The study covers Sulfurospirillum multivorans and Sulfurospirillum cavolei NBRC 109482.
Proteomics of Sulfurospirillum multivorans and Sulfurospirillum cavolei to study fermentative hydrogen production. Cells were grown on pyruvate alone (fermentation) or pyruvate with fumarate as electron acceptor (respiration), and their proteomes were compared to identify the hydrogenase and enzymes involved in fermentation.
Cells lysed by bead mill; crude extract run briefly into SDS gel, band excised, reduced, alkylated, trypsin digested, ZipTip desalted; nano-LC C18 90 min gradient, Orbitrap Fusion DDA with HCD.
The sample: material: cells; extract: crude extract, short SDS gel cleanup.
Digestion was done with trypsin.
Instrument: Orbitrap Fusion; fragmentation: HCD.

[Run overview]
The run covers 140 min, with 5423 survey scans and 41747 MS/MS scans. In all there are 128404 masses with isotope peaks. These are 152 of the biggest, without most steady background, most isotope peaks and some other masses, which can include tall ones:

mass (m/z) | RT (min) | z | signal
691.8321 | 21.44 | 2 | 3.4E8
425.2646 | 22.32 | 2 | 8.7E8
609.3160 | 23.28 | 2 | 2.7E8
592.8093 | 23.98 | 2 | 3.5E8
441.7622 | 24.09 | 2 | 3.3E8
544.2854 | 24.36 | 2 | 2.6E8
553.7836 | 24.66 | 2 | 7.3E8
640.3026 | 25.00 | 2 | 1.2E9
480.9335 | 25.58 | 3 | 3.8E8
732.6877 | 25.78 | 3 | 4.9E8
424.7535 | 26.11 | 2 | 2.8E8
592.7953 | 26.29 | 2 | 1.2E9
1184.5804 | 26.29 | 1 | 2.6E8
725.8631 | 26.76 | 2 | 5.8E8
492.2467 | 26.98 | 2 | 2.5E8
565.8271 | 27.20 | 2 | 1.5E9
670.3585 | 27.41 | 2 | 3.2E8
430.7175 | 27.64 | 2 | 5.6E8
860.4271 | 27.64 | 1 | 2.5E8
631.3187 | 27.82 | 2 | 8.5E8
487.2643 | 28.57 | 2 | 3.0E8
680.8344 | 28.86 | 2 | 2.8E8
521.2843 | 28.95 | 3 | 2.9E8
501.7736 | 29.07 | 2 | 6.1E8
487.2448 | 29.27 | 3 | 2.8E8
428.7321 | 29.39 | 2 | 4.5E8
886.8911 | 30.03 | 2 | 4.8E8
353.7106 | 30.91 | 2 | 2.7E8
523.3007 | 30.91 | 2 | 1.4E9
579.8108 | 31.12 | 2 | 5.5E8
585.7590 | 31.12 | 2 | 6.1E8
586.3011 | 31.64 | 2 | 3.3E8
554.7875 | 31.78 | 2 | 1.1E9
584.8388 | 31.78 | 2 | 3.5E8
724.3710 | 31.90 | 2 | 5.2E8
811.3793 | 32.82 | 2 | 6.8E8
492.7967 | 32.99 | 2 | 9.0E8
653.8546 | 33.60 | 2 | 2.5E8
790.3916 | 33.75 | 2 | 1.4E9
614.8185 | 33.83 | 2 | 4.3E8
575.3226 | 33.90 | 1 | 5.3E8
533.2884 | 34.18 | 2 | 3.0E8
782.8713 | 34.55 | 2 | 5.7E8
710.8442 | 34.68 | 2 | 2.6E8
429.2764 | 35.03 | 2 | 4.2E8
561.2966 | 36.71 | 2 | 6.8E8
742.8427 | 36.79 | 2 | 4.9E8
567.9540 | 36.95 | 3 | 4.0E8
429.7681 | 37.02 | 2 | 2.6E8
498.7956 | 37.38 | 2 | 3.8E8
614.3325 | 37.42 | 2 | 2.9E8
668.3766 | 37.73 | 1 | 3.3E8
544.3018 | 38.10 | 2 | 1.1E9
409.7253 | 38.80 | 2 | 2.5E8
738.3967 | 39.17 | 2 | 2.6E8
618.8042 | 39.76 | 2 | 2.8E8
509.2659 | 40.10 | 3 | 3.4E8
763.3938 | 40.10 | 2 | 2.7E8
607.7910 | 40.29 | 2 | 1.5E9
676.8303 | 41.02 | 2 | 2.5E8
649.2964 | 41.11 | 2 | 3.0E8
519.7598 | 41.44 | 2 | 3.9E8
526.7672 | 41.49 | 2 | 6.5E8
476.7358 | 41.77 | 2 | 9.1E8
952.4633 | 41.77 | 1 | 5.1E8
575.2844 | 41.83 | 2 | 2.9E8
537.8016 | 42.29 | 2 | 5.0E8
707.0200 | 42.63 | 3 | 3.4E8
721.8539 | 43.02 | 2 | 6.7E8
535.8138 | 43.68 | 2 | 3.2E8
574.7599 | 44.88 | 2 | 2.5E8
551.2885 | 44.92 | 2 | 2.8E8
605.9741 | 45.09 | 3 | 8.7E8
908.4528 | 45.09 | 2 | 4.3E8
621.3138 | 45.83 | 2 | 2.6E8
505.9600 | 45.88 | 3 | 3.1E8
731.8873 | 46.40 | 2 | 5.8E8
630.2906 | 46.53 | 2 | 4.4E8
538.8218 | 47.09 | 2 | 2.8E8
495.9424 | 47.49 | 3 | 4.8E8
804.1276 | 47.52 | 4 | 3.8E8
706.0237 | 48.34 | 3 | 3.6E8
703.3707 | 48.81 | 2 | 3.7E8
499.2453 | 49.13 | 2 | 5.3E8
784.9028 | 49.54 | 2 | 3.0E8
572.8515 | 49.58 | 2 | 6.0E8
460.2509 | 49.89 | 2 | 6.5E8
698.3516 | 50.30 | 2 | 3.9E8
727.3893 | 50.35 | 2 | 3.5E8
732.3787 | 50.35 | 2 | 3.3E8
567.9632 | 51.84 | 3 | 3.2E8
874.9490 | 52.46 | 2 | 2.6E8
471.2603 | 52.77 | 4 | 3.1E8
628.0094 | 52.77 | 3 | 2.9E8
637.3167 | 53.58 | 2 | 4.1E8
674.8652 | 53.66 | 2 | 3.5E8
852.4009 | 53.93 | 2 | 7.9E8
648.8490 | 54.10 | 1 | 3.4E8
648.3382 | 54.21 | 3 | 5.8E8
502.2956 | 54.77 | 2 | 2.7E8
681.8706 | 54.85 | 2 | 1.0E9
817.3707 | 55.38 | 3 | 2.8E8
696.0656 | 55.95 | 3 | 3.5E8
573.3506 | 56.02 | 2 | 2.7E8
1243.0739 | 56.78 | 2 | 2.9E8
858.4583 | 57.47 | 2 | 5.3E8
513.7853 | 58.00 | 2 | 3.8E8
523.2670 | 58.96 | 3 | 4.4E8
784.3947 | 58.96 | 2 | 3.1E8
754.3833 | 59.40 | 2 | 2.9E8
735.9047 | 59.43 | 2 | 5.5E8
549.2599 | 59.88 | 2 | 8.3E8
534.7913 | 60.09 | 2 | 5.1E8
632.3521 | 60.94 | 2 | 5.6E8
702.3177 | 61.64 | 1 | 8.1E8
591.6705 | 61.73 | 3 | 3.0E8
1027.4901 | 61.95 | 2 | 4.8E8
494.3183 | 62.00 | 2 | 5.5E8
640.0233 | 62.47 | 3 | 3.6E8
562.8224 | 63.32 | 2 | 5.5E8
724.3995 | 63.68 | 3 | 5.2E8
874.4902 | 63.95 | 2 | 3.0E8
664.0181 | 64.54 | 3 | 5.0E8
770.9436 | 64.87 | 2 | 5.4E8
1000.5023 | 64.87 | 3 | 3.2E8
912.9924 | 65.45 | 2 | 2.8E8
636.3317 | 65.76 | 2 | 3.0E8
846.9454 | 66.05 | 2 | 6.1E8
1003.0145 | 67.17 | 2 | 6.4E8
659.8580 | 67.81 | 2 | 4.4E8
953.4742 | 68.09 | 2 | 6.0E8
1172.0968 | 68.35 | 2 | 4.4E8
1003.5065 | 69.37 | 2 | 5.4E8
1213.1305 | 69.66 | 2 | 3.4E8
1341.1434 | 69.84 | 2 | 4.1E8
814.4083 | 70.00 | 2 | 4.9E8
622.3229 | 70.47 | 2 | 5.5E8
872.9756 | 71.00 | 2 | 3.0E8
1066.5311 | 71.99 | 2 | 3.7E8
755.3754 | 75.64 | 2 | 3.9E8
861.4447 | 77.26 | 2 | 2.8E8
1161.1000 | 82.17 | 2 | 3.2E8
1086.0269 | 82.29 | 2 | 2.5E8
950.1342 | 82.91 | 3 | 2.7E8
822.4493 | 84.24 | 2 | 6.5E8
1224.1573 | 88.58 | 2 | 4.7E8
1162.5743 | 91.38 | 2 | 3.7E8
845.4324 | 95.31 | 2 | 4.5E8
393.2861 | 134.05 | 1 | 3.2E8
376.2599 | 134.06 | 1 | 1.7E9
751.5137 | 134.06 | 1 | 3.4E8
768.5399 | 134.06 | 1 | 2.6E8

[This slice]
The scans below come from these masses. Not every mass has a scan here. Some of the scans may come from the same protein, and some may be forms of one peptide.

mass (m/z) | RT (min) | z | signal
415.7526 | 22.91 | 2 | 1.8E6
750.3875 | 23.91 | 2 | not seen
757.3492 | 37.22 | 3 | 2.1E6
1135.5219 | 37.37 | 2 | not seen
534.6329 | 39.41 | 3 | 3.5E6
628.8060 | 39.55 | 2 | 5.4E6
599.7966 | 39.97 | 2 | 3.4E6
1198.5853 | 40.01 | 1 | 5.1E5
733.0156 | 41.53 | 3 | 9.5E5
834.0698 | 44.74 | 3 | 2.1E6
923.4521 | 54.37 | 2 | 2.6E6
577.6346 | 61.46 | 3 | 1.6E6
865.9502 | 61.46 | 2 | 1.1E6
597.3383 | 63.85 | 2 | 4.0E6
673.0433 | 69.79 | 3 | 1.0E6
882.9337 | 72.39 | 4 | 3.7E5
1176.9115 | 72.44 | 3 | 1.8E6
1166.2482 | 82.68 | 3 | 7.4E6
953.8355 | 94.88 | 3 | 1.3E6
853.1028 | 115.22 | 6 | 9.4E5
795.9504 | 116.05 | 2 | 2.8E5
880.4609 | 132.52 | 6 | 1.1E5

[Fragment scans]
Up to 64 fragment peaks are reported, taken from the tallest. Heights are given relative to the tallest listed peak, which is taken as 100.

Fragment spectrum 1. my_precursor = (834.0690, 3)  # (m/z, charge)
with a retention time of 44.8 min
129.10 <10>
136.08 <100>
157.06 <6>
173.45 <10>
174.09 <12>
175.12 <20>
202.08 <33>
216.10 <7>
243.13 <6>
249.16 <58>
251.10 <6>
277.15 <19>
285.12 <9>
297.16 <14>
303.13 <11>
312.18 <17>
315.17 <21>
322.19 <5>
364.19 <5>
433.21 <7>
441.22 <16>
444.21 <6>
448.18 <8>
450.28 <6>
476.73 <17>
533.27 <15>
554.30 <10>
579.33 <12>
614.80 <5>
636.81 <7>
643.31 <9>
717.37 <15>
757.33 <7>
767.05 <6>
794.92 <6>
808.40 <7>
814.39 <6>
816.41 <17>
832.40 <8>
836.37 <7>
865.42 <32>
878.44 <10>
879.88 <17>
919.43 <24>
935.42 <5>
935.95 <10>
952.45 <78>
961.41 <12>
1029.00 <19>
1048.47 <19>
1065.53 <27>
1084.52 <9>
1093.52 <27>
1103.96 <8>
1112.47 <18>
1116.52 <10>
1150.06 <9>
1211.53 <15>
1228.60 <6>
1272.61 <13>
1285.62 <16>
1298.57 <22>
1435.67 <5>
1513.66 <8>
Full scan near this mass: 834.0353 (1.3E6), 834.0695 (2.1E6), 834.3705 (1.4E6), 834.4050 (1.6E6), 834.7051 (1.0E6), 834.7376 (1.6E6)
Leading candidate: NSIESVDKGADVGYLSGNDEKFR - confident, 99%
Source protein: PhoH family protein (SMUL_2614, A0AA86E0E3)
Identified fragments: imm Y at 136.08; a2 at 174.09; y1 at 175.12; b2 at 202.08; internal IE at 243.13; b3-H2O at 297.16; b3 at 315.17; y2 at 322.19; y7^2 at 433.21; b4 at 444.21; y3 at 450.28; y8^2 at 476.73; y9^2 at 533.27; y4 at 579.33; y10^2 at 614.80; b13^2 at 636.81; y11^2 at 643.31; y21^3 at 767.05; y6 at 808.40; y15^2 at 814.39; y7 at 865.42; y16^2 at 878.44; y8-NH3 at 935.42; y17^2 at 935.95; y8 at 952.45; y19^2 at 1029.00; y9 at 1065.53; y20-H2O^2 at 1084.52; y20^2 at 1093.52; b11 at 1116.52; y21^2 at 1150.06; y10 at 1228.60; b13 at 1272.61; y11 at 1285.62; b14 at 1435.67
Looks chimeric with: LYSNTYSSASQSYESDYIEHR/3 at m/z 834.04, with b2 at 277.15; y2 at 312.18; b3 at 364.19; y3 at 441.22; y4 at 554.30; y5 at 717.37; y6 at 832.40; y7 at 919.43; y8 at 1048.47; y9 at 1211.53; y10 at 1298.57; y12 at 1513.66

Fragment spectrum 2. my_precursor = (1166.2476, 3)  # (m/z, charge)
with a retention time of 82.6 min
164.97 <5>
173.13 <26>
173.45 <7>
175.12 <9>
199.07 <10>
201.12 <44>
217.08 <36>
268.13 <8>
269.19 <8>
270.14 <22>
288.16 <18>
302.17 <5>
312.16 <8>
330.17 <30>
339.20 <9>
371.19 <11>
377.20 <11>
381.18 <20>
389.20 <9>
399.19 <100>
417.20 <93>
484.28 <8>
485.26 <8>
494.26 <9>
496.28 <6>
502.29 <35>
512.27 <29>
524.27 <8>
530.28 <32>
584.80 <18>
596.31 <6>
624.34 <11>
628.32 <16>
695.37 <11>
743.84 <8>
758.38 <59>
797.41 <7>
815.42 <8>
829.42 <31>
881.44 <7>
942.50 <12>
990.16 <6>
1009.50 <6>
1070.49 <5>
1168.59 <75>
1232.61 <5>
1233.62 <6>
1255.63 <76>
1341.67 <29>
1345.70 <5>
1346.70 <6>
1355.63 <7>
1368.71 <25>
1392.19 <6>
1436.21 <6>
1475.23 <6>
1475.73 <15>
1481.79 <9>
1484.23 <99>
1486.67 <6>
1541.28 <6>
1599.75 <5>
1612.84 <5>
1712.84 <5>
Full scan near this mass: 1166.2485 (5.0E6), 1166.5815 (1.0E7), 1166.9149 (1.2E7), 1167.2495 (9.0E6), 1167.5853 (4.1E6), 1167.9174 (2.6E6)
Leading candidate: SLSEIPSTPLQAGEGASMQMLISPEIAPHFAMR - confident, 99%
Source protein: RmlC-like domain-containing protein (SMUL_1048, A0AA86AKU8)
Identified fragments: a2 at 173.13; y1 at 175.12; internal SE-H2O at 199.07; b2 at 201.12; internal SE at 217.08; b3-H2O at 270.14; b3 at 288.16; internal LSE-H2O at 312.16; internal LSE at 330.17; internal PLQ at 339.20; y3 at 377.20; a4 at 389.20; b4-H2O at 399.19; b4 at 417.20; internal PSTPL at 496.28; a5 at 502.29; b5-H2O at 512.27; y4 at 524.27; b5 at 530.28; y10^2 at 584.80; internal PLQAGE at 596.31; internal PSTPLQ at 624.34; y11^2 at 628.32; y6 at 758.38; b8-H2O at 797.41; b8 at 815.42; y7 at 829.42; y8 at 942.50; y10 at 1168.59; y11 at 1255.63; y25^2 at 1341.67; y12 at 1368.71; y26^2 at 1392.19; y28-H2O^2 at 1475.23; y28-NH3^2 at 1475.73; y13 at 1481.79; y28^2 at 1484.23; y14 at 1612.84

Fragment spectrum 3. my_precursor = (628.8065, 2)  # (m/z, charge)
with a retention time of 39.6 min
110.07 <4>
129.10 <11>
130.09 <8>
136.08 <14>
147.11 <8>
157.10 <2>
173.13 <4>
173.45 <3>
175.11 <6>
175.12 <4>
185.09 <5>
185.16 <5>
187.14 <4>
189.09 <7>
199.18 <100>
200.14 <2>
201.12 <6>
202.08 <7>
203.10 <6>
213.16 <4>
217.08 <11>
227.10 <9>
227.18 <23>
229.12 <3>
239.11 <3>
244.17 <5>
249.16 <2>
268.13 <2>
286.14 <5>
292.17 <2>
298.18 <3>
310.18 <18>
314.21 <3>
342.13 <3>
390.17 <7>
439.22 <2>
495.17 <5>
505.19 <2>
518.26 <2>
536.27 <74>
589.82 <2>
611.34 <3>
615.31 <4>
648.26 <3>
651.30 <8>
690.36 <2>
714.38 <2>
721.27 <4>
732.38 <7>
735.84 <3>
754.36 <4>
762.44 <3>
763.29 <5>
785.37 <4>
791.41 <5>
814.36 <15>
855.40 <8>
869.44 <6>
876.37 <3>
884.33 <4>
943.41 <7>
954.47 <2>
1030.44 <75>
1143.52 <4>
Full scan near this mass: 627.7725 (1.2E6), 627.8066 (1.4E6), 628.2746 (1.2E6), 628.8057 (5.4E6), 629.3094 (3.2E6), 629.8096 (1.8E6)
Leading candidate: LISEYDPEYK - confident, 99%
Source protein: PhoH family protein (SMUL_2614, A0AA86E0E3)
Identified fragments: y1-H2O at 129.10; y1-NH3 at 130.09; imm Y at 136.08; y1 at 147.11; internal IS-CO at 173.13; internal SE-CO at 189.09; a2 at 199.18; internal IS at 201.12; internal SE at 217.08; internal PE at 227.10; b2 at 227.18; y2-H2O at 292.17; y2 at 310.18; b3 at 314.21; internal DPE at 342.13; internal PEY at 390.17; y3 at 439.22; internal SEYD at 495.17; internal EYDP at 505.19; y4-H2O at 518.26; y4 at 536.27; y5 at 651.30; y6 at 814.36; y7 at 943.41; y8 at 1030.44; y9 at 1143.52

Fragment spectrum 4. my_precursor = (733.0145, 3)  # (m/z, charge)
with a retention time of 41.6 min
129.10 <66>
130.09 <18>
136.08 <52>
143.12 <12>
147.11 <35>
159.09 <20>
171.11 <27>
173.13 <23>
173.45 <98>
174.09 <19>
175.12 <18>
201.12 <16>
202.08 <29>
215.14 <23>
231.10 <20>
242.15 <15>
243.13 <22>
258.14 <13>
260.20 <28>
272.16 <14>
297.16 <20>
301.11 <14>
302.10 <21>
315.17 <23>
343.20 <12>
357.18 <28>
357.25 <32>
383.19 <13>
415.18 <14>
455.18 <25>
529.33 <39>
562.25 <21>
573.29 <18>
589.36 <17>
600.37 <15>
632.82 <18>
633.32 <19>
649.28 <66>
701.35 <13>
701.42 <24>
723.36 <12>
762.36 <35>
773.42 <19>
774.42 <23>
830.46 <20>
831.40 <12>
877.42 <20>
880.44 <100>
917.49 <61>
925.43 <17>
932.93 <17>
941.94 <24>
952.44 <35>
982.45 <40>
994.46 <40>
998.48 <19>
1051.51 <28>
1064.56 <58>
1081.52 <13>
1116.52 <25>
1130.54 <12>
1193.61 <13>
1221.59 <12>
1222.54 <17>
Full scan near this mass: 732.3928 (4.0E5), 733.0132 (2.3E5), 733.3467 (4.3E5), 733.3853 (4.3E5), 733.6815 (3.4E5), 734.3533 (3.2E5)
Against scan 1, the neutral mass is about 303.16 Da lighter. Shared peaks include scan 1's b2, b3 and b11. Moved by the same mass: that scan's y7 to 562.25 (y5 here), y8 to 649.28 (y6 here), y9 to 762.36 (y7 here), y10 to 925.43 (y8 here), y11 to 982.45 (y9 here).
Leading candidate: NSIESVDKGADVGYLSGNDEK - confident, 99%
Source protein: PhoH family protein (SMUL_2614, A0AA86E0E3)
Identified fragments: y1-H2O at 129.10; y1-NH3 at 130.09; imm Y at 136.08; y1 at 147.11; a2 at 174.09; b2 at 202.08; y2-H2O at 258.14; b3-H2O at 297.16; b3 at 315.17; internal VDK at 343.20; y5 at 562.25; y6 at 649.28; y7 at 762.36; y17^2 at 877.42; y8 at 925.43; y18-H2O^2 at 932.93; y18^2 at 941.94; b19-H2O^2 at 952.44; y9 at 982.45; y19^2 at 998.48; y10 at 1081.52; b11 at 1116.52
Looks chimeric with: LEGGIYDVEAQNR/2 at m/z 732.36, with y1 at 175.12; b2 at 243.13; b4 at 357.18; y7 at 831.40; y8 at 994.46; y11 at 1221.59

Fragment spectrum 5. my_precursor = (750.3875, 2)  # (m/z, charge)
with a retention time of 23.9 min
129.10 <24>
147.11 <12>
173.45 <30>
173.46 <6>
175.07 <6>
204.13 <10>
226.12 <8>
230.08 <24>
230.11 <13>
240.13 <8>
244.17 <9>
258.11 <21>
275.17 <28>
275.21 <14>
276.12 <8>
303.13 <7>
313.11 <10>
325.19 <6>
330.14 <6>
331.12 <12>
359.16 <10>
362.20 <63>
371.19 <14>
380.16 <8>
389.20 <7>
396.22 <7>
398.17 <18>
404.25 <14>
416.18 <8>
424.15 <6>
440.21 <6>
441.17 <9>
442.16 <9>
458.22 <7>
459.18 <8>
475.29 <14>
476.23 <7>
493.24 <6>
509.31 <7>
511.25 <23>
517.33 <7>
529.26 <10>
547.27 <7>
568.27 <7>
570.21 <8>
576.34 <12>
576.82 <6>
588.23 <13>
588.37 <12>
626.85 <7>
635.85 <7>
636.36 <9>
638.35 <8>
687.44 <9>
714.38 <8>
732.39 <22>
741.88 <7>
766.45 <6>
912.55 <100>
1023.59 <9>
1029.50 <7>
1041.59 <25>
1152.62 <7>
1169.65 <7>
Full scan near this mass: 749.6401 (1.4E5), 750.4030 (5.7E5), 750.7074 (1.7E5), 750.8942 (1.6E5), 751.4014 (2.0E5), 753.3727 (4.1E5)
Leading candidate: DNTQEPQVAIEKK - confident, 99%
Source protein: PhoH family protein (SMUL_2614, A0AA86E0E3)
Identified fragments: y1-H2O at 129.10; y1 at 147.11; internal PQ at 226.12; b2 at 230.08; internal TQ at 230.11; internal QE at 258.11; y2 at 275.21; a3 at 303.13; b3-H2O at 313.11; internal PQV at 325.19; b3 at 331.12; internal TQE at 359.16; internal PQVA at 396.22; y3 at 404.25; b4-H2O at 441.17; b4-NH3 at 442.16; b4 at 459.18; internal PQVAI at 509.31; y4 at 517.33; b5-H2O at 570.21; y10-NH3^2 at 576.82; b5 at 588.23; y5 at 588.37; y11-H2O^2 at 626.85; y11^2 at 635.85; y11^2 13C at 636.36; internal PQVAIE at 638.35; y6 at 687.44; parent-NH3^2 at 741.88; y8 at 912.55; y9-H2O at 1023.59; y9 at 1041.59; y10-NH3 at 1152.62; y10 at 1169.65

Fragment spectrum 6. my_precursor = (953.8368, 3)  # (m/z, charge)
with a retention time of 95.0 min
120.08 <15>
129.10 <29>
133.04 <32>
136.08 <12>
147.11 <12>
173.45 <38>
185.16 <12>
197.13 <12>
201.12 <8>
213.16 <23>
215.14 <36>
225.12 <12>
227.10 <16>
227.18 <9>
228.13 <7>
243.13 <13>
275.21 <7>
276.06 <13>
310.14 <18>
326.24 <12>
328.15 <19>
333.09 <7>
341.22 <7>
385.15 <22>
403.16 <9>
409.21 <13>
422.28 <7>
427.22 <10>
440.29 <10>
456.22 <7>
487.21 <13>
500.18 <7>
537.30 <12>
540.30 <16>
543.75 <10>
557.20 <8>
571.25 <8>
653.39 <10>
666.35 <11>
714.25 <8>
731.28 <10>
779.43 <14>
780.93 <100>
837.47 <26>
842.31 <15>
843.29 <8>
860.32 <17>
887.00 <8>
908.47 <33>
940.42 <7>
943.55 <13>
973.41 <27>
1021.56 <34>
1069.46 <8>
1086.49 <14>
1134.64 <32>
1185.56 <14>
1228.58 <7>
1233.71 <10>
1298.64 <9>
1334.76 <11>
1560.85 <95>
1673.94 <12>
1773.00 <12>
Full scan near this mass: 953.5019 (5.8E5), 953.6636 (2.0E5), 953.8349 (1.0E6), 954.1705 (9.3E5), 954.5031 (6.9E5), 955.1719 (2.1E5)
Leading candidate: ELC[Carbamidomethyl]DGGNNIIVIPETVLIELEDFKK at M+1 - confident, 99%
Source protein: PhoH family protein (SMUL_2614, A0AA86E0E3)
Identified fragments: imm F at 120.08; y1-H2O at 129.10; imm C(cam) at 133.04; y1 at 147.11; internal IV-CO at 185.16; internal TV at 201.12; internal IV at 213.16; a2 at 215.14; b2-H2O at 225.12; internal PE at 227.10; internal II at 227.18; internal NI at 228.13; b2 at 243.13; y2 at 275.21; internal C[Carbamidomethyl]D at 276.06; internal PET-H2O at 310.14; internal IIV at 326.24; internal PET at 328.15; internal C[Carbamidomethyl]DG at 333.09; internal NII at 341.22; b3-H2O at 385.15; b3 at 403.16; y3 at 422.28; internal PETV at 427.22; internal NIIV at 440.29; internal ELED at 487.21; b4-H2O at 500.18; y4 at 537.30; internal PETVL at 540.30; b5-H2O at 557.20; internal PETVLI at 653.39; y5 at 666.35; y6 at 779.43; y13^2 at 780.93; y14^2 at 837.47; b8-H2O at 842.31; b8-NH3 at 843.29; b8 at 860.32; y15^2 at 887.00; y7 at 908.47; y16^2 at 943.55; b9 at 973.41; y8 at 1021.56; b10-NH3 at 1069.46; b10 at 1086.49; y9 at 1134.64; b11 at 1185.56; y10 at 1233.71; b12 at 1298.64; y11 at 1334.76; y13 at 1560.85; y14 at 1673.94; y15 at 1773.00

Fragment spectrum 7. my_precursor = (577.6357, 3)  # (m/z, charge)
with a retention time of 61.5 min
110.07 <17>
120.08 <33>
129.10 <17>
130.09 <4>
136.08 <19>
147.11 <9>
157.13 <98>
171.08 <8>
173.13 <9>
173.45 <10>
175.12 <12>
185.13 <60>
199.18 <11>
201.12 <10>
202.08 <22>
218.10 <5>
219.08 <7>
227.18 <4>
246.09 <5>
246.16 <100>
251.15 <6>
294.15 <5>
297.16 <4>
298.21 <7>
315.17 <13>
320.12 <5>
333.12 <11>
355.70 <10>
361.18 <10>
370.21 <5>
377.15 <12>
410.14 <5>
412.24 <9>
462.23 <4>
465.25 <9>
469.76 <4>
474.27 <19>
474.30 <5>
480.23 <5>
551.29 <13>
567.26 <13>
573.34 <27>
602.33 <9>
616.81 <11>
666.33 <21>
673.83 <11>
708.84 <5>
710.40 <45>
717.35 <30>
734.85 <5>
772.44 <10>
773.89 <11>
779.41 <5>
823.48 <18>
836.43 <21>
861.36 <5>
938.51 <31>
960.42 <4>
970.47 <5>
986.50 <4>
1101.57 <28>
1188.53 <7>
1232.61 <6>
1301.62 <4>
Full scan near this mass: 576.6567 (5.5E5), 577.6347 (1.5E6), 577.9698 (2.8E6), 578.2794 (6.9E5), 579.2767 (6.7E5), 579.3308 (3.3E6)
Leading candidate: ALLSNMYDIHVIDAR - confident, 99%
Source protein: PhoH family protein (SMUL_2614, A0AA86E0E3)
Identified fragments: imm H at 110.07; imm Y at 136.08; a2 at 157.13; internal LS-CO at 173.13; y1 at 175.12; b2 at 185.13; internal LL-CO at 199.18; internal LS at 201.12; internal SN at 202.08; internal NM-CO at 218.10; internal LL at 227.18; internal NM at 246.09; y2 at 246.16; internal IH at 251.15; internal LSN-H2O at 297.16; b3 at 298.21; internal LSN at 315.17; internal SNM at 333.12; y6^2 at 355.70; y3 at 361.18; internal MYD at 410.14; y7^2 at 412.24; internal DIHV at 465.25; y8^2 at 469.76; y4 at 474.27; y9^2 at 551.29; y5 at 573.34; y10^2 at 616.81; y11^2 at 673.83; y12-NH3^2 at 708.84; y6 at 710.40; y12^2 at 717.35; y13^2 at 773.89; y7 at 823.48; y8 at 938.51; y9 at 1101.57; y10 at 1232.61

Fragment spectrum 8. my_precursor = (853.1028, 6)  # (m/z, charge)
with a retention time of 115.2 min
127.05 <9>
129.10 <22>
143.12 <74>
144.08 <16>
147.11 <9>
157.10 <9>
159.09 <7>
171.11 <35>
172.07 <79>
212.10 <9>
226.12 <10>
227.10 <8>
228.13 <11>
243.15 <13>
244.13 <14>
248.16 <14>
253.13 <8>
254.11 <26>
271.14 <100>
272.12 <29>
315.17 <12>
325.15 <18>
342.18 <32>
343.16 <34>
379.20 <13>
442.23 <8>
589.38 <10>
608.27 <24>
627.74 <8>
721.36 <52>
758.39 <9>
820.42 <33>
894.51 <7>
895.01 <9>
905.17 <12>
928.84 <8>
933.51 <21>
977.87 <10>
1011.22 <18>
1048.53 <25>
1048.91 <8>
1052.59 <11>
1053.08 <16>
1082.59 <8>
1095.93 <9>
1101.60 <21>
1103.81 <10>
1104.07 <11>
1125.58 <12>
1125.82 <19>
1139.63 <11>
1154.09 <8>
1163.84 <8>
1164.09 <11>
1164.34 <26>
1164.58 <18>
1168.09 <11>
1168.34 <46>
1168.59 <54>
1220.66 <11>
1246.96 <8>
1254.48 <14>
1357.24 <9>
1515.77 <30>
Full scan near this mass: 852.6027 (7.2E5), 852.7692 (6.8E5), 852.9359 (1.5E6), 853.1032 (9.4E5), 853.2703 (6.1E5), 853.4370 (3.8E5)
Leading candidate: none found

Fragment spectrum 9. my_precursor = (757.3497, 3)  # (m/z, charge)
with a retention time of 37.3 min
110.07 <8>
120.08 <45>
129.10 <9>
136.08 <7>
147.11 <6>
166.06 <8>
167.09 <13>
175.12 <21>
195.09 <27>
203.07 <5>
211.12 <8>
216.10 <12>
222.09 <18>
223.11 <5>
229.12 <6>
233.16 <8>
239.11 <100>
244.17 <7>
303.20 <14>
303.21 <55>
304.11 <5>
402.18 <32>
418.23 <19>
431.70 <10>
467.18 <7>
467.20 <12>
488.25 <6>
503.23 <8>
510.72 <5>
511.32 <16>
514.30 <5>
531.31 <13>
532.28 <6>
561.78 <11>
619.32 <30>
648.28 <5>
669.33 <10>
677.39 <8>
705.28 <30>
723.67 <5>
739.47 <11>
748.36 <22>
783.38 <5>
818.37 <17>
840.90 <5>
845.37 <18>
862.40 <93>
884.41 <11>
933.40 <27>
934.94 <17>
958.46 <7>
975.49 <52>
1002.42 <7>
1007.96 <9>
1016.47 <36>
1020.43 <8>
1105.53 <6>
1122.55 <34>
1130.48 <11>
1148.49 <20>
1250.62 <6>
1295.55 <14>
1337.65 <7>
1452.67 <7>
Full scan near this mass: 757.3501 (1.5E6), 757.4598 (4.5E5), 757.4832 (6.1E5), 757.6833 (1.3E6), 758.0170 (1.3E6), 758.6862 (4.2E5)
Leading candidate: THYTSDIDSQFINESNDKR - confident, 99%
Source protein: PhoH family protein (SMUL_2614, A0AA86E0E3)
Identified fragments: imm H at 110.07; imm F at 120.08; imm Y at 136.08; y1 at 175.12; internal SD at 203.07; a2 at 211.12; internal SQ at 216.10; internal DI at 229.12; b2 at 239.11; y2 at 303.21; internal TSD at 304.11; b3 at 402.18; y7^2 at 431.70; internal YTSD at 467.18; b8^2 at 467.20; y8^2 at 488.25; b4 at 503.23; b9^2 at 510.72; y4 at 532.28; y9^2 at 561.78; y5 at 619.32; b11^2 at 648.28; y11^2 at 669.33; b6 at 705.28; y18^3 at 723.67; y6 at 748.36; y13^2 at 783.38; b7 at 818.37; y14^2 at 840.90; y7-NH3 at 845.37; y7 at 862.40; y15^2 at 884.41; b8 at 933.40; y16^2 at 934.94; y8-NH3 at 958.46; y8 at 975.49; b9-H2O at 1002.42; y17-NH3^2 at 1007.96; y17^2 at 1016.47; b9 at 1020.43; y9-NH3 at 1105.53; y9 at 1122.55; b10-H2O at 1130.48; b10 at 1148.49; y10 at 1250.62; b11 at 1295.55; y11 at 1337.65; y12 at 1452.67

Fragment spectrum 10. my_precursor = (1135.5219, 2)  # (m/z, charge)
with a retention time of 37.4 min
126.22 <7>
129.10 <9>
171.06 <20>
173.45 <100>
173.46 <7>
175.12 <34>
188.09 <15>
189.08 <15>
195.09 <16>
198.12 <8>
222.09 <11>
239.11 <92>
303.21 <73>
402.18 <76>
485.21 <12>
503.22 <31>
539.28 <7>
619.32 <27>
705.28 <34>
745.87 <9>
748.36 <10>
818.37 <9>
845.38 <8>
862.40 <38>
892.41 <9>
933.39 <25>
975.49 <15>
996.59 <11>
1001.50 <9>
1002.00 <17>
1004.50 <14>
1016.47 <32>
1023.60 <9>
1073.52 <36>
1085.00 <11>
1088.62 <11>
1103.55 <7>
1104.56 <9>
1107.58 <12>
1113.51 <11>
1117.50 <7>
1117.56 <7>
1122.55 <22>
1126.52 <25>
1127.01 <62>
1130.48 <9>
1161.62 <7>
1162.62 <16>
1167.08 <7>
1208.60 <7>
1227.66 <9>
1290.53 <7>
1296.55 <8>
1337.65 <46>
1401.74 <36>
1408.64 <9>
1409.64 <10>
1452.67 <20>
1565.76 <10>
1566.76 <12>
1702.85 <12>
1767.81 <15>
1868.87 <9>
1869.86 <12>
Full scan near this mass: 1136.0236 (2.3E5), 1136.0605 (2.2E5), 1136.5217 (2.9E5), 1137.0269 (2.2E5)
Same neutral mass as scan 9, in a different charge state and at about the same time. Shared peaks include scan 9's y5, y6, y7, y8, y9, y11, y12 and y17^2.
Leading candidate: THYTSDIDSQFINESNDKR - confident, 99%
Source protein: PhoH family protein (SMUL_2614, A0AA86E0E3)
Identified fragments: y1 at 175.12; b2 at 239.11; y2 at 303.21; b3 at 402.18; b4-H2O at 485.21; b4 at 503.22; y5 at 619.32; b6 at 705.28; y6 at 748.36; b7 at 818.37; y7-NH3 at 845.38; y7 at 862.40; b8 at 933.39; y8 at 975.49; y17^2 at 1016.47; y18^2 at 1085.00; y9 at 1122.55; parent-H2O^2 at 1126.52; parent-NH3^2 at 1127.01; b10-H2O at 1130.48; y11 at 1337.65; b12 at 1408.64; b12 13C at 1409.64; y12 at 1452.67; y13 at 1565.76; y13 13C at 1566.76; y15 at 1767.81; y16 at 1868.87; y16 13C at 1869.86

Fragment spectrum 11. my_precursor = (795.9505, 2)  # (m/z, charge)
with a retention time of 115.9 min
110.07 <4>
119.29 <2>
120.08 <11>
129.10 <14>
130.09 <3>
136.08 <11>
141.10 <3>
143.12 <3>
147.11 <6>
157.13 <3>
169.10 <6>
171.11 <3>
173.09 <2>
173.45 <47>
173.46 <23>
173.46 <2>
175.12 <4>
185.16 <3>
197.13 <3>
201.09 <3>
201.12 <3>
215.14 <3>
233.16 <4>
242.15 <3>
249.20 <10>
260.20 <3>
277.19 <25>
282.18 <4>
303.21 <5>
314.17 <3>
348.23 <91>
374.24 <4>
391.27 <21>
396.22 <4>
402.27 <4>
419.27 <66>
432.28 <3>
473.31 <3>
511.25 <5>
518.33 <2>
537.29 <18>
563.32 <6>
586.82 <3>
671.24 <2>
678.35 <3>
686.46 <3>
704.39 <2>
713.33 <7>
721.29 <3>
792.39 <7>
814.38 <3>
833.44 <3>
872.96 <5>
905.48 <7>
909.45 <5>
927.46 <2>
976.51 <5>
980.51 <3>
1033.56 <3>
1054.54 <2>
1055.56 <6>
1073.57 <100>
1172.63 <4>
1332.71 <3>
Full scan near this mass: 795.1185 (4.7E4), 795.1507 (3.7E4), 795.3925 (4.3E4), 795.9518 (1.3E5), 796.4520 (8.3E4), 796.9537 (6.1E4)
Leading candidate: no confident match

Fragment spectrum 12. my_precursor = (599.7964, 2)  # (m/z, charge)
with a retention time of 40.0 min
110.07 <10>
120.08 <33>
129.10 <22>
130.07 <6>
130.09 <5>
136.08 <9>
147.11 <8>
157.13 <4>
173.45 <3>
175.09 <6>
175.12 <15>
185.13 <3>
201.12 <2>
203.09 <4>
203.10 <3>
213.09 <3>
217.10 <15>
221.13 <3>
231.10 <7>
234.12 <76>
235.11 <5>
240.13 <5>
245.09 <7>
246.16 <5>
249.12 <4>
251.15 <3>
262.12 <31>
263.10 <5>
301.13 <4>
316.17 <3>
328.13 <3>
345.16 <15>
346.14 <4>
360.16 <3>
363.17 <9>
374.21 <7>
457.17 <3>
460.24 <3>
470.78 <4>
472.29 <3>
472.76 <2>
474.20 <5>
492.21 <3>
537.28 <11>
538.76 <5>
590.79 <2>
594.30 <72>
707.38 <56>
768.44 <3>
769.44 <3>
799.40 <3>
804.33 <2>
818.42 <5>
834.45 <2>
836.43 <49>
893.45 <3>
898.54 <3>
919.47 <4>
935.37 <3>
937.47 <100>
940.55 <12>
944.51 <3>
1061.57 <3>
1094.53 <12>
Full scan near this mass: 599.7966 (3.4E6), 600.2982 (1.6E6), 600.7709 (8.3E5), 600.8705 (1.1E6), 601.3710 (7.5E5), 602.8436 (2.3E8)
Leading candidate: NFTELGYQAR - confident, 99%
Source protein: PhoH family protein (SMUL_2614, A0AA86E0E3)
Identified fragments: imm F at 120.08; imm Y at 136.08; y1 at 175.12; internal TE-CO at 203.10; internal TE-H2O at 213.09; internal FT-CO at 221.13; internal TE at 231.10; a2 at 234.12; b2-NH3 at 245.09; y2 at 246.16; internal FT at 249.12; b2 at 262.12; b3-H2O at 345.16; b3-NH3 at 346.14; b3 at 363.17; y3 at 374.21; y8-H2O^2 at 460.24; b4-H2O at 474.20; b4 at 492.21; y4 at 537.28; parent-H2O^2 at 590.79; y5 at 594.30; y6 at 707.38; y7-H2O at 818.42; y7 at 836.43; y8-H2O at 919.47; y8 at 937.47

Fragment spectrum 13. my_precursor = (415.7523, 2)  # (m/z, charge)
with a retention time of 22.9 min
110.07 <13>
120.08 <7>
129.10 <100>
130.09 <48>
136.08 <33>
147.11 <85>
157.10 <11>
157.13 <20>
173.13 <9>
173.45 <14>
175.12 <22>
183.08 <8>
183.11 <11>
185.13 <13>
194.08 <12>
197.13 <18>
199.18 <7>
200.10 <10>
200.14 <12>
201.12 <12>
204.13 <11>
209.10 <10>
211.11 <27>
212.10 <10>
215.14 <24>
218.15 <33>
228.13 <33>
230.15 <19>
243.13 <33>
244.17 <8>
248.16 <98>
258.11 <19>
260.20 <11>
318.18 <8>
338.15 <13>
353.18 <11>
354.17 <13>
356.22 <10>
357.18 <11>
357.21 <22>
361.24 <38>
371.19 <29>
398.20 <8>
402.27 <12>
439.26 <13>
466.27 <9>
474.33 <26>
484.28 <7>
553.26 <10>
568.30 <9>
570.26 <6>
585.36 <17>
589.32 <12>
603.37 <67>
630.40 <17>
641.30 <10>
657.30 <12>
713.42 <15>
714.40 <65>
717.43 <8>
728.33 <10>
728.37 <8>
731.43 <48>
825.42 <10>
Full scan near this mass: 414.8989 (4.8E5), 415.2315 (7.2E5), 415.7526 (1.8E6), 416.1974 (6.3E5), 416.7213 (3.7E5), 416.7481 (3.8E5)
Leading candidate: VQELITK - confident, 99%
Source protein: PhoH family protein (SMUL_2614, A0AA86E0E3)
Identified fragments: y1-H2O at 129.10; y1-NH3 at 130.09; y1 at 147.11; internal IT-H2O at 197.13; a2 at 200.14; b2-NH3 at 211.11; internal IT at 215.14; b2 at 228.13; y2-H2O at 230.15; internal EL at 243.13; y2 at 248.16; internal QE at 258.11; internal QEL-H2O at 353.18; internal ELI at 356.22; b3 at 357.18; y6-H2O^2 at 357.21; y3 at 361.24; internal QEL at 371.19; y4 at 474.33; internal QELI at 484.28; y5-H2O at 585.36; y5 at 603.37; y6-H2O at 713.42; y6-NH3 at 714.40; y6 at 731.43

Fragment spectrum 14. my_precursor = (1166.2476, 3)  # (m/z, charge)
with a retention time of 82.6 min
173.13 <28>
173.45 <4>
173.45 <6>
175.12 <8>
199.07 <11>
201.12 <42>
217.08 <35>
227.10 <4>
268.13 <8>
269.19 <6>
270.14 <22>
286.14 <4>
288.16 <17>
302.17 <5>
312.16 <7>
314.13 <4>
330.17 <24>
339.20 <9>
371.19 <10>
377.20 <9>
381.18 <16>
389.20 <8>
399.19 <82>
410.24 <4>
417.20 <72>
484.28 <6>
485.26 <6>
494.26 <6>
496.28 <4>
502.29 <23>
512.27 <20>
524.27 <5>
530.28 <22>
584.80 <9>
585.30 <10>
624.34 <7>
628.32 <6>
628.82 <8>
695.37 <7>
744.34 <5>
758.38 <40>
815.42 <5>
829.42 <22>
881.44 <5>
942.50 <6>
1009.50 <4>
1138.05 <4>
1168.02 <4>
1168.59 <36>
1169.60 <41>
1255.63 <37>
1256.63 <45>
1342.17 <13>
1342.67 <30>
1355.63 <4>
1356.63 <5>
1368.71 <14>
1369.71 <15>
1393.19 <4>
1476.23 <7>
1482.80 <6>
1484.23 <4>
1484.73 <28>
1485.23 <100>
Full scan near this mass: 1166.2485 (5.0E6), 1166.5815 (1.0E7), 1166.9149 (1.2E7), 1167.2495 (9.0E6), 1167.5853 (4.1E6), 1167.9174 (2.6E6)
The same precursor as scan 2 and at about the same time. Recurring here: scan 2's y7, y8, y10, y10^2, y11, y11^2, y12 and y28^2.
Leading candidate: SLSEIPSTPLQAGEGASMQMLISPEIAPHFAMR - fairly confident, 90%
Source protein: RmlC-like domain-containing protein (SMUL_1048, A0AA86AKU8)
Identified fragments: a2 at 173.13; y1 at 175.12; internal SE-H2O at 199.07; b2 at 201.12; internal SE at 217.08; internal PE at 227.10; internal PST-H2O at 268.13; b3-H2O at 270.14; internal PST at 286.14; b3 at 288.16; internal LSE-H2O at 312.16; internal SPE at 314.13; internal LSE at 330.17; internal PLQ at 339.20; y3 at 377.20; a4 at 389.20; b4-H2O at 399.19; internal PLQA at 410.24; b4 at 417.20; internal PSTPL at 496.28; a5 at 502.29; b5-H2O at 512.27; y4 at 524.27; b5 at 530.28; y10^2 at 584.80; y10^2 13C at 585.30; internal PSTPLQ at 624.34; y11^2 at 628.32; y11^2 13C at 628.82; y6 at 758.38; b8 at 815.42; y7 at 829.42; y8 at 942.50; y10 at 1168.59; y10 13C at 1169.60; y11 at 1255.63; y11 13C at 1256.63; y12 at 1368.71; y12 13C at 1369.71; y28^2 at 1484.23

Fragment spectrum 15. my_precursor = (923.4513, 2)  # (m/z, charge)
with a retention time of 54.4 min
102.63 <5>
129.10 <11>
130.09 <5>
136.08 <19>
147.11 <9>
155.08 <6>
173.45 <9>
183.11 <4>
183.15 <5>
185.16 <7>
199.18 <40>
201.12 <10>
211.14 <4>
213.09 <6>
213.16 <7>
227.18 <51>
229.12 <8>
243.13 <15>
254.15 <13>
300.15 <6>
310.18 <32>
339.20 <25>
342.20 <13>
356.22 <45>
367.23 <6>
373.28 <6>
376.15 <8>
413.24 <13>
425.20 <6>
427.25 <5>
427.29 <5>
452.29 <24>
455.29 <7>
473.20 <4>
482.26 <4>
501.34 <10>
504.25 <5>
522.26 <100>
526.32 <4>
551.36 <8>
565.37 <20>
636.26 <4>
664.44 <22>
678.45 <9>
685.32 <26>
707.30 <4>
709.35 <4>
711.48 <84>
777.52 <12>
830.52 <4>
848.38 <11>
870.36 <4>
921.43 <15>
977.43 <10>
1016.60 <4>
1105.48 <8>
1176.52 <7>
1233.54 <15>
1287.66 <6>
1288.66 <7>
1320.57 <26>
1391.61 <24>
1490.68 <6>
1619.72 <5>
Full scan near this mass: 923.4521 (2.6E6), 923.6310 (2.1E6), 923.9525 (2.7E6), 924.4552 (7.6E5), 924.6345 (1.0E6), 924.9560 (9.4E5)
Leading candidate: ILEVASGAQEYYPDYK - confident, 99%
Source protein: PhoH family protein (SMUL_2614, A0AA86E0E3)
Identified fragments: y1-H2O at 129.10; y1-NH3 at 130.09; imm Y at 136.08; y1 at 147.11; a2 at 199.18; internal EV-CO at 201.12; internal PD at 213.09; b2 at 227.18; internal EV at 229.12; internal LE at 243.13; internal EVA at 300.15; y2 at 310.18; internal LEV at 342.20; b3 at 356.22; internal YPD at 376.15; internal LEVA at 413.24; y3 at 425.20; a4 at 427.29; b4 at 455.29; y4-H2O at 504.25; y4 at 522.26; b5 at 526.32; y5 at 685.32; y6 at 848.38; y7 at 977.43; y8 at 1105.48; y9 at 1176.52; y10 at 1233.54; y11 at 1320.57; y12 at 1391.61; y13 at 1490.68; y14 at 1619.72

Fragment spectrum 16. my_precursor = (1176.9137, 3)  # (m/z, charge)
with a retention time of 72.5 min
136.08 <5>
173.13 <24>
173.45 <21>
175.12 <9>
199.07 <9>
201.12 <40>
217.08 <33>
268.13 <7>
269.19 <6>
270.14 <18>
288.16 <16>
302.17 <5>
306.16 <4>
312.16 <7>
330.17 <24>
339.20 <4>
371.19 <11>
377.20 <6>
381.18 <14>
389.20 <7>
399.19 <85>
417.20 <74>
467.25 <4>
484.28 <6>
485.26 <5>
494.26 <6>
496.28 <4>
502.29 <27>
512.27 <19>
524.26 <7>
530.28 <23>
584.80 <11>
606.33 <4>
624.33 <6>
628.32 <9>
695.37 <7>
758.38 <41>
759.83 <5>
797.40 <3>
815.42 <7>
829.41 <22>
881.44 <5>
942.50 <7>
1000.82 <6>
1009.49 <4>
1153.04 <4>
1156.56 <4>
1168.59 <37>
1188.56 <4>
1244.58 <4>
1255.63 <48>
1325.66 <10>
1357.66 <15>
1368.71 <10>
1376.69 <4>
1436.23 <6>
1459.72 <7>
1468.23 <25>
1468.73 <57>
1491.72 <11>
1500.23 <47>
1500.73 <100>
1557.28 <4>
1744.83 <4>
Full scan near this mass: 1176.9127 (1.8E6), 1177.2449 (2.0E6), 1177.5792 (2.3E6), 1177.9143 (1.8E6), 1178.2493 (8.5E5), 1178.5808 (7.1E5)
Compared with scan 2, this peptide measures about 32.00 Da heavier. Shared peaks include scan 2's y6, y7, y8, y10, y10^2, y11, y11^2 and y12. Moved by the same mass, divided by the ion's charge: that scan's y25^2 to 1357.66, y28^2 to 1500.23.
Leading candidate: SLSEIPSTPLQAGEGASM[Oxidation]QM[Oxidation]LISPEIAPHFAMR - confident, 99%
Source protein: RmlC-like domain-containing protein (SMUL_1048, A0AA86AKU8)
Identified fragments: a2 at 173.13; y1 at 175.12; internal SE-H2O at 199.07; b2 at 201.12; internal SE at 217.08; b3-H2O at 270.14; b3 at 288.16; y2 at 306.16; internal LSE-H2O at 312.16; internal LSE at 330.17; internal PLQ at 339.20; y3 at 377.20; a4 at 389.20; b4-H2O at 399.19; b4 at 417.20; internal PSTPL at 496.28; a5 at 502.29; b5-H2O at 512.27; y4 at 524.26; b5 at 530.28; y10^2 at 584.80; internal PSTPLQ at 624.33; y11^2 at 628.32; y6 at 758.38; b8-H2O at 797.40; b8 at 815.42; y7 at 829.41; y8 at 942.50; y21^2 at 1153.04; y22-CH4SO^2 at 1156.56; y10 at 1168.59; y22^2 at 1188.56; y11 at 1255.63; y25-CH4SO^2 at 1325.66; y25^2 at 1357.66; y12 at 1368.71; y28-CH4SO^2 at 1468.23; y28-CH4SO^2 13C at 1468.73; y28-NH3^2 at 1491.72; y28^2 at 1500.23; y28^2 13C at 1500.73

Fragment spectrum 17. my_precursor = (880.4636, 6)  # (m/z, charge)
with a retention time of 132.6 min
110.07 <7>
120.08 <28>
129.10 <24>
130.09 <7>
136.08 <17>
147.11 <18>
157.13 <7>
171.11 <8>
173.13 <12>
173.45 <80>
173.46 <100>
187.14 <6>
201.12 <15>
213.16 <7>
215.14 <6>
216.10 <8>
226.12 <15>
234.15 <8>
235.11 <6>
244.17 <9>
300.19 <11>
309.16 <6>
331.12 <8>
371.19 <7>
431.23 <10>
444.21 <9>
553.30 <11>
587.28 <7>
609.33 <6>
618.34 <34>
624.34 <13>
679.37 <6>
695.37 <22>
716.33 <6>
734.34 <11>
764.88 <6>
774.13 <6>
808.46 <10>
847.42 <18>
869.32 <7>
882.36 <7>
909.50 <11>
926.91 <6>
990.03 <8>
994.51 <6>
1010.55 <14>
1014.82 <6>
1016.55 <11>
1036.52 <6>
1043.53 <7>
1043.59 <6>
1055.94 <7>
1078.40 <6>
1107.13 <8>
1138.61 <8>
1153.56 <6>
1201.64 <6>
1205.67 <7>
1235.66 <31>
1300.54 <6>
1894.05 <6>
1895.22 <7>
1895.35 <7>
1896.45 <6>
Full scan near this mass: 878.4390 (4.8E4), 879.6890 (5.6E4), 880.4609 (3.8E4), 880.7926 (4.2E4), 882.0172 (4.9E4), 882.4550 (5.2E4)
Leading candidate: no confident match

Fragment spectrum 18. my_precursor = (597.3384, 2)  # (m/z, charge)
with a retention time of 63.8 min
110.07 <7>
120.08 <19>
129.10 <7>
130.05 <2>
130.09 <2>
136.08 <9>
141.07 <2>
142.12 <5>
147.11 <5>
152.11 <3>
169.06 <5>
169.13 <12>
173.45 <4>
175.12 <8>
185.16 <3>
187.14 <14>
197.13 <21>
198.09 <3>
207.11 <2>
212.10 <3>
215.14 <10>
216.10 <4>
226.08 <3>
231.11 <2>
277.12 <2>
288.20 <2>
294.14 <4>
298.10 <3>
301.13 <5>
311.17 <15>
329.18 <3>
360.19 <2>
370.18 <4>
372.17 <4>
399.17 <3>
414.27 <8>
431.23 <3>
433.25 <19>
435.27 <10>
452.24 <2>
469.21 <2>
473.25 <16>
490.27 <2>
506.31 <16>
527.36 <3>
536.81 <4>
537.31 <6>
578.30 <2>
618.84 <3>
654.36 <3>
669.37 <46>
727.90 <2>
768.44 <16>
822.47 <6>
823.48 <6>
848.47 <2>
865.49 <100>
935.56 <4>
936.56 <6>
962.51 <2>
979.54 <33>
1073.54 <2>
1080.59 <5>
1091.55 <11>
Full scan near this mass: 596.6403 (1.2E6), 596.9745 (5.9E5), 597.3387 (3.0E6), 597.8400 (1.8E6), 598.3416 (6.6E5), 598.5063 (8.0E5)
Leading candidate: LTNPVYAFIR - confident, 99%
Source protein: Membrane protein, YggT-like (SMUL_0885, A0AA86ALU7)
Identified fragments: imm F at 120.08; imm Y at 136.08; y1 at 175.12; a2 at 187.14; b2-H2O at 197.13; internal TN-H2O at 198.09; internal NP at 212.10; b2 at 215.14; internal TN at 216.10; y2 at 288.20; b3-H2O at 311.17; b3 at 329.18; internal PVY at 360.19; internal PVYA at 431.23; y7^2 at 433.25; y3 at 435.27; y8^2 at 490.27; y4 at 506.31; internal PVYAF at 578.30; y5 at 669.37; y6 at 768.44; y7-NH3 at 848.47; y7 at 865.49; y8-NH3 at 962.51; y8 at 979.54; y9 at 1080.59

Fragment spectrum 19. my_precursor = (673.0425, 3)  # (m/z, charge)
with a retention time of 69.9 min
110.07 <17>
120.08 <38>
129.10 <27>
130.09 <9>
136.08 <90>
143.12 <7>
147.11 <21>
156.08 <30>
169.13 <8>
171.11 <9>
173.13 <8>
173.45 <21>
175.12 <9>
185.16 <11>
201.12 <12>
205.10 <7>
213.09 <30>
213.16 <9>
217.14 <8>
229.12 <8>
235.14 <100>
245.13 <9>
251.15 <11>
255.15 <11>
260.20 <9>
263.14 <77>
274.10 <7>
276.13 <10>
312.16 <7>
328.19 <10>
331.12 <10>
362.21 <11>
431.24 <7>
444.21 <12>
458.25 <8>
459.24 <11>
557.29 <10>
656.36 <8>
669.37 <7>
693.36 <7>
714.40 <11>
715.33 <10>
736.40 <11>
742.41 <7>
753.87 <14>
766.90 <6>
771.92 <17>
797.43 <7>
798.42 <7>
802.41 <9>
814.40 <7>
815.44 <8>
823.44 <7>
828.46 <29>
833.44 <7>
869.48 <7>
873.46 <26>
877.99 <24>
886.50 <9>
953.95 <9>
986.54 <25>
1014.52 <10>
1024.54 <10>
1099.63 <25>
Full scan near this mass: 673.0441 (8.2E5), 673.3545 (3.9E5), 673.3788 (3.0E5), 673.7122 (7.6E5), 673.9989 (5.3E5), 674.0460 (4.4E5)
Leading candidate: VYVLDTNIILHNTNFIK - confident, 99%
Source protein: PhoH family protein (SMUL_2614, A0AA86E0E3)
Identified fragments: imm H at 110.07; imm F at 120.08; y1-H2O at 129.10; y1-NH3 at 130.09; imm Y at 136.08; y1 at 147.11; internal VL-CO at 185.16; internal LD-CO at 201.12; internal VL at 213.16; internal LD at 229.12; a2 at 235.14; b2-H2O at 245.13; internal LH at 251.15; y2 at 260.20; b2 at 263.14; internal VLD at 328.19; internal DTN at 331.12; b3 at 362.21; internal LDTN at 444.21; y12^2 at 714.40; y6 at 736.40; y13^2 at 771.92; y14^2 at 828.46; y15-NH3^2 at 869.48; y7 at 873.46; y15^2 at 877.99; y8 at 986.54; y9 at 1099.63

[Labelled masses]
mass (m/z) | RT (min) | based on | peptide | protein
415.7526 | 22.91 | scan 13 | VQELITK | PhoH family protein (A0AA86E0E3)
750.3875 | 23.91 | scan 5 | DNTQEPQVAIEKK | PhoH family protein (A0AA86E0E3)
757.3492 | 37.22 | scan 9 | THYTSDIDSQFINESNDKR | PhoH family protein (A0AA86E0E3)
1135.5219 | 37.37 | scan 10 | THYTSDIDSQFINESNDKR | PhoH family protein (A0AA86E0E3)
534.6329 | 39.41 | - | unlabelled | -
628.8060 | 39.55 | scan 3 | LISEYDPEYK | PhoH family protein (A0AA86E0E3)
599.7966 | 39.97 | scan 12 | NFTELGYQAR | PhoH family protein (A0AA86E0E3)
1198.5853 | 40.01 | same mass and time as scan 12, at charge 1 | NFTELGYQAR | PhoH family protein (A0AA86E0E3)
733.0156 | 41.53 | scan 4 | NSIESVDKGADVGYLSGNDEK | PhoH family protein (A0AA86E0E3)
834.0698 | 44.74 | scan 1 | NSIESVDKGADVGYLSGNDEKFR | PhoH family protein (A0AA86E0E3)
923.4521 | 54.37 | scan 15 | ILEVASGAQEYYPDYK | PhoH family protein (A0AA86E0E3)
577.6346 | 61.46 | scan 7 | ALLSNMYDIHVIDAR | PhoH family protein (A0AA86E0E3)
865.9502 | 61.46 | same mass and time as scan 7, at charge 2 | ALLSNMYDIHVIDAR | PhoH family protein (A0AA86E0E3)
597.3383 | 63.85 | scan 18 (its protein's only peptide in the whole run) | LTNPVYAFIR | Membrane protein, YggT-like (A0AA86ALU7) (rests on one peptide)
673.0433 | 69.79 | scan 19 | VYVLDTNIILHNTNFIK | PhoH family protein (A0AA86E0E3)
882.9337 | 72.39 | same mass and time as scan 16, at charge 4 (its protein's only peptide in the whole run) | SLSEIPSTPLQAGEGASM[Oxidation]QM[Oxidation]LISPEIAPHFAMR | RmlC-like domain-containing protein (A0AA86AKU8) (rests on one peptide)
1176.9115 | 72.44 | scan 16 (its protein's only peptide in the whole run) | SLSEIPSTPLQAGEGASM[Oxidation]QM[Oxidation]LISPEIAPHFAMR | RmlC-like domain-containing protein (A0AA86AKU8) (rests on one peptide)
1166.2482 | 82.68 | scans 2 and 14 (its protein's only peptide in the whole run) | SLSEIPSTPLQAGEGASMQMLISPEIAPHFAMR | RmlC-like domain-containing protein (A0AA86AKU8) (rests on one peptide)
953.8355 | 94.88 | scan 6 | ELC[Carbamidomethyl]DGGNNIIVIPETVLIELEDFKK at M+1 | PhoH family protein (A0AA86E0E3)
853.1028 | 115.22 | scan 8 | unlabelled | -
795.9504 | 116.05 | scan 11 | unlabelled | -
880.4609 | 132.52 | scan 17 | unlabelled | -

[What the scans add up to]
- Scans 1, 3, 4, 5, 6, 7, 9, 10, 12, 13, 15 and 19: 11 peptides of PhoH family protein (SMUL_2614, A0AA86E0E3). These scans cover residues 6-57, 96-130, 184-193, 246-260, 290-312 and 334-353 of its 465 residues.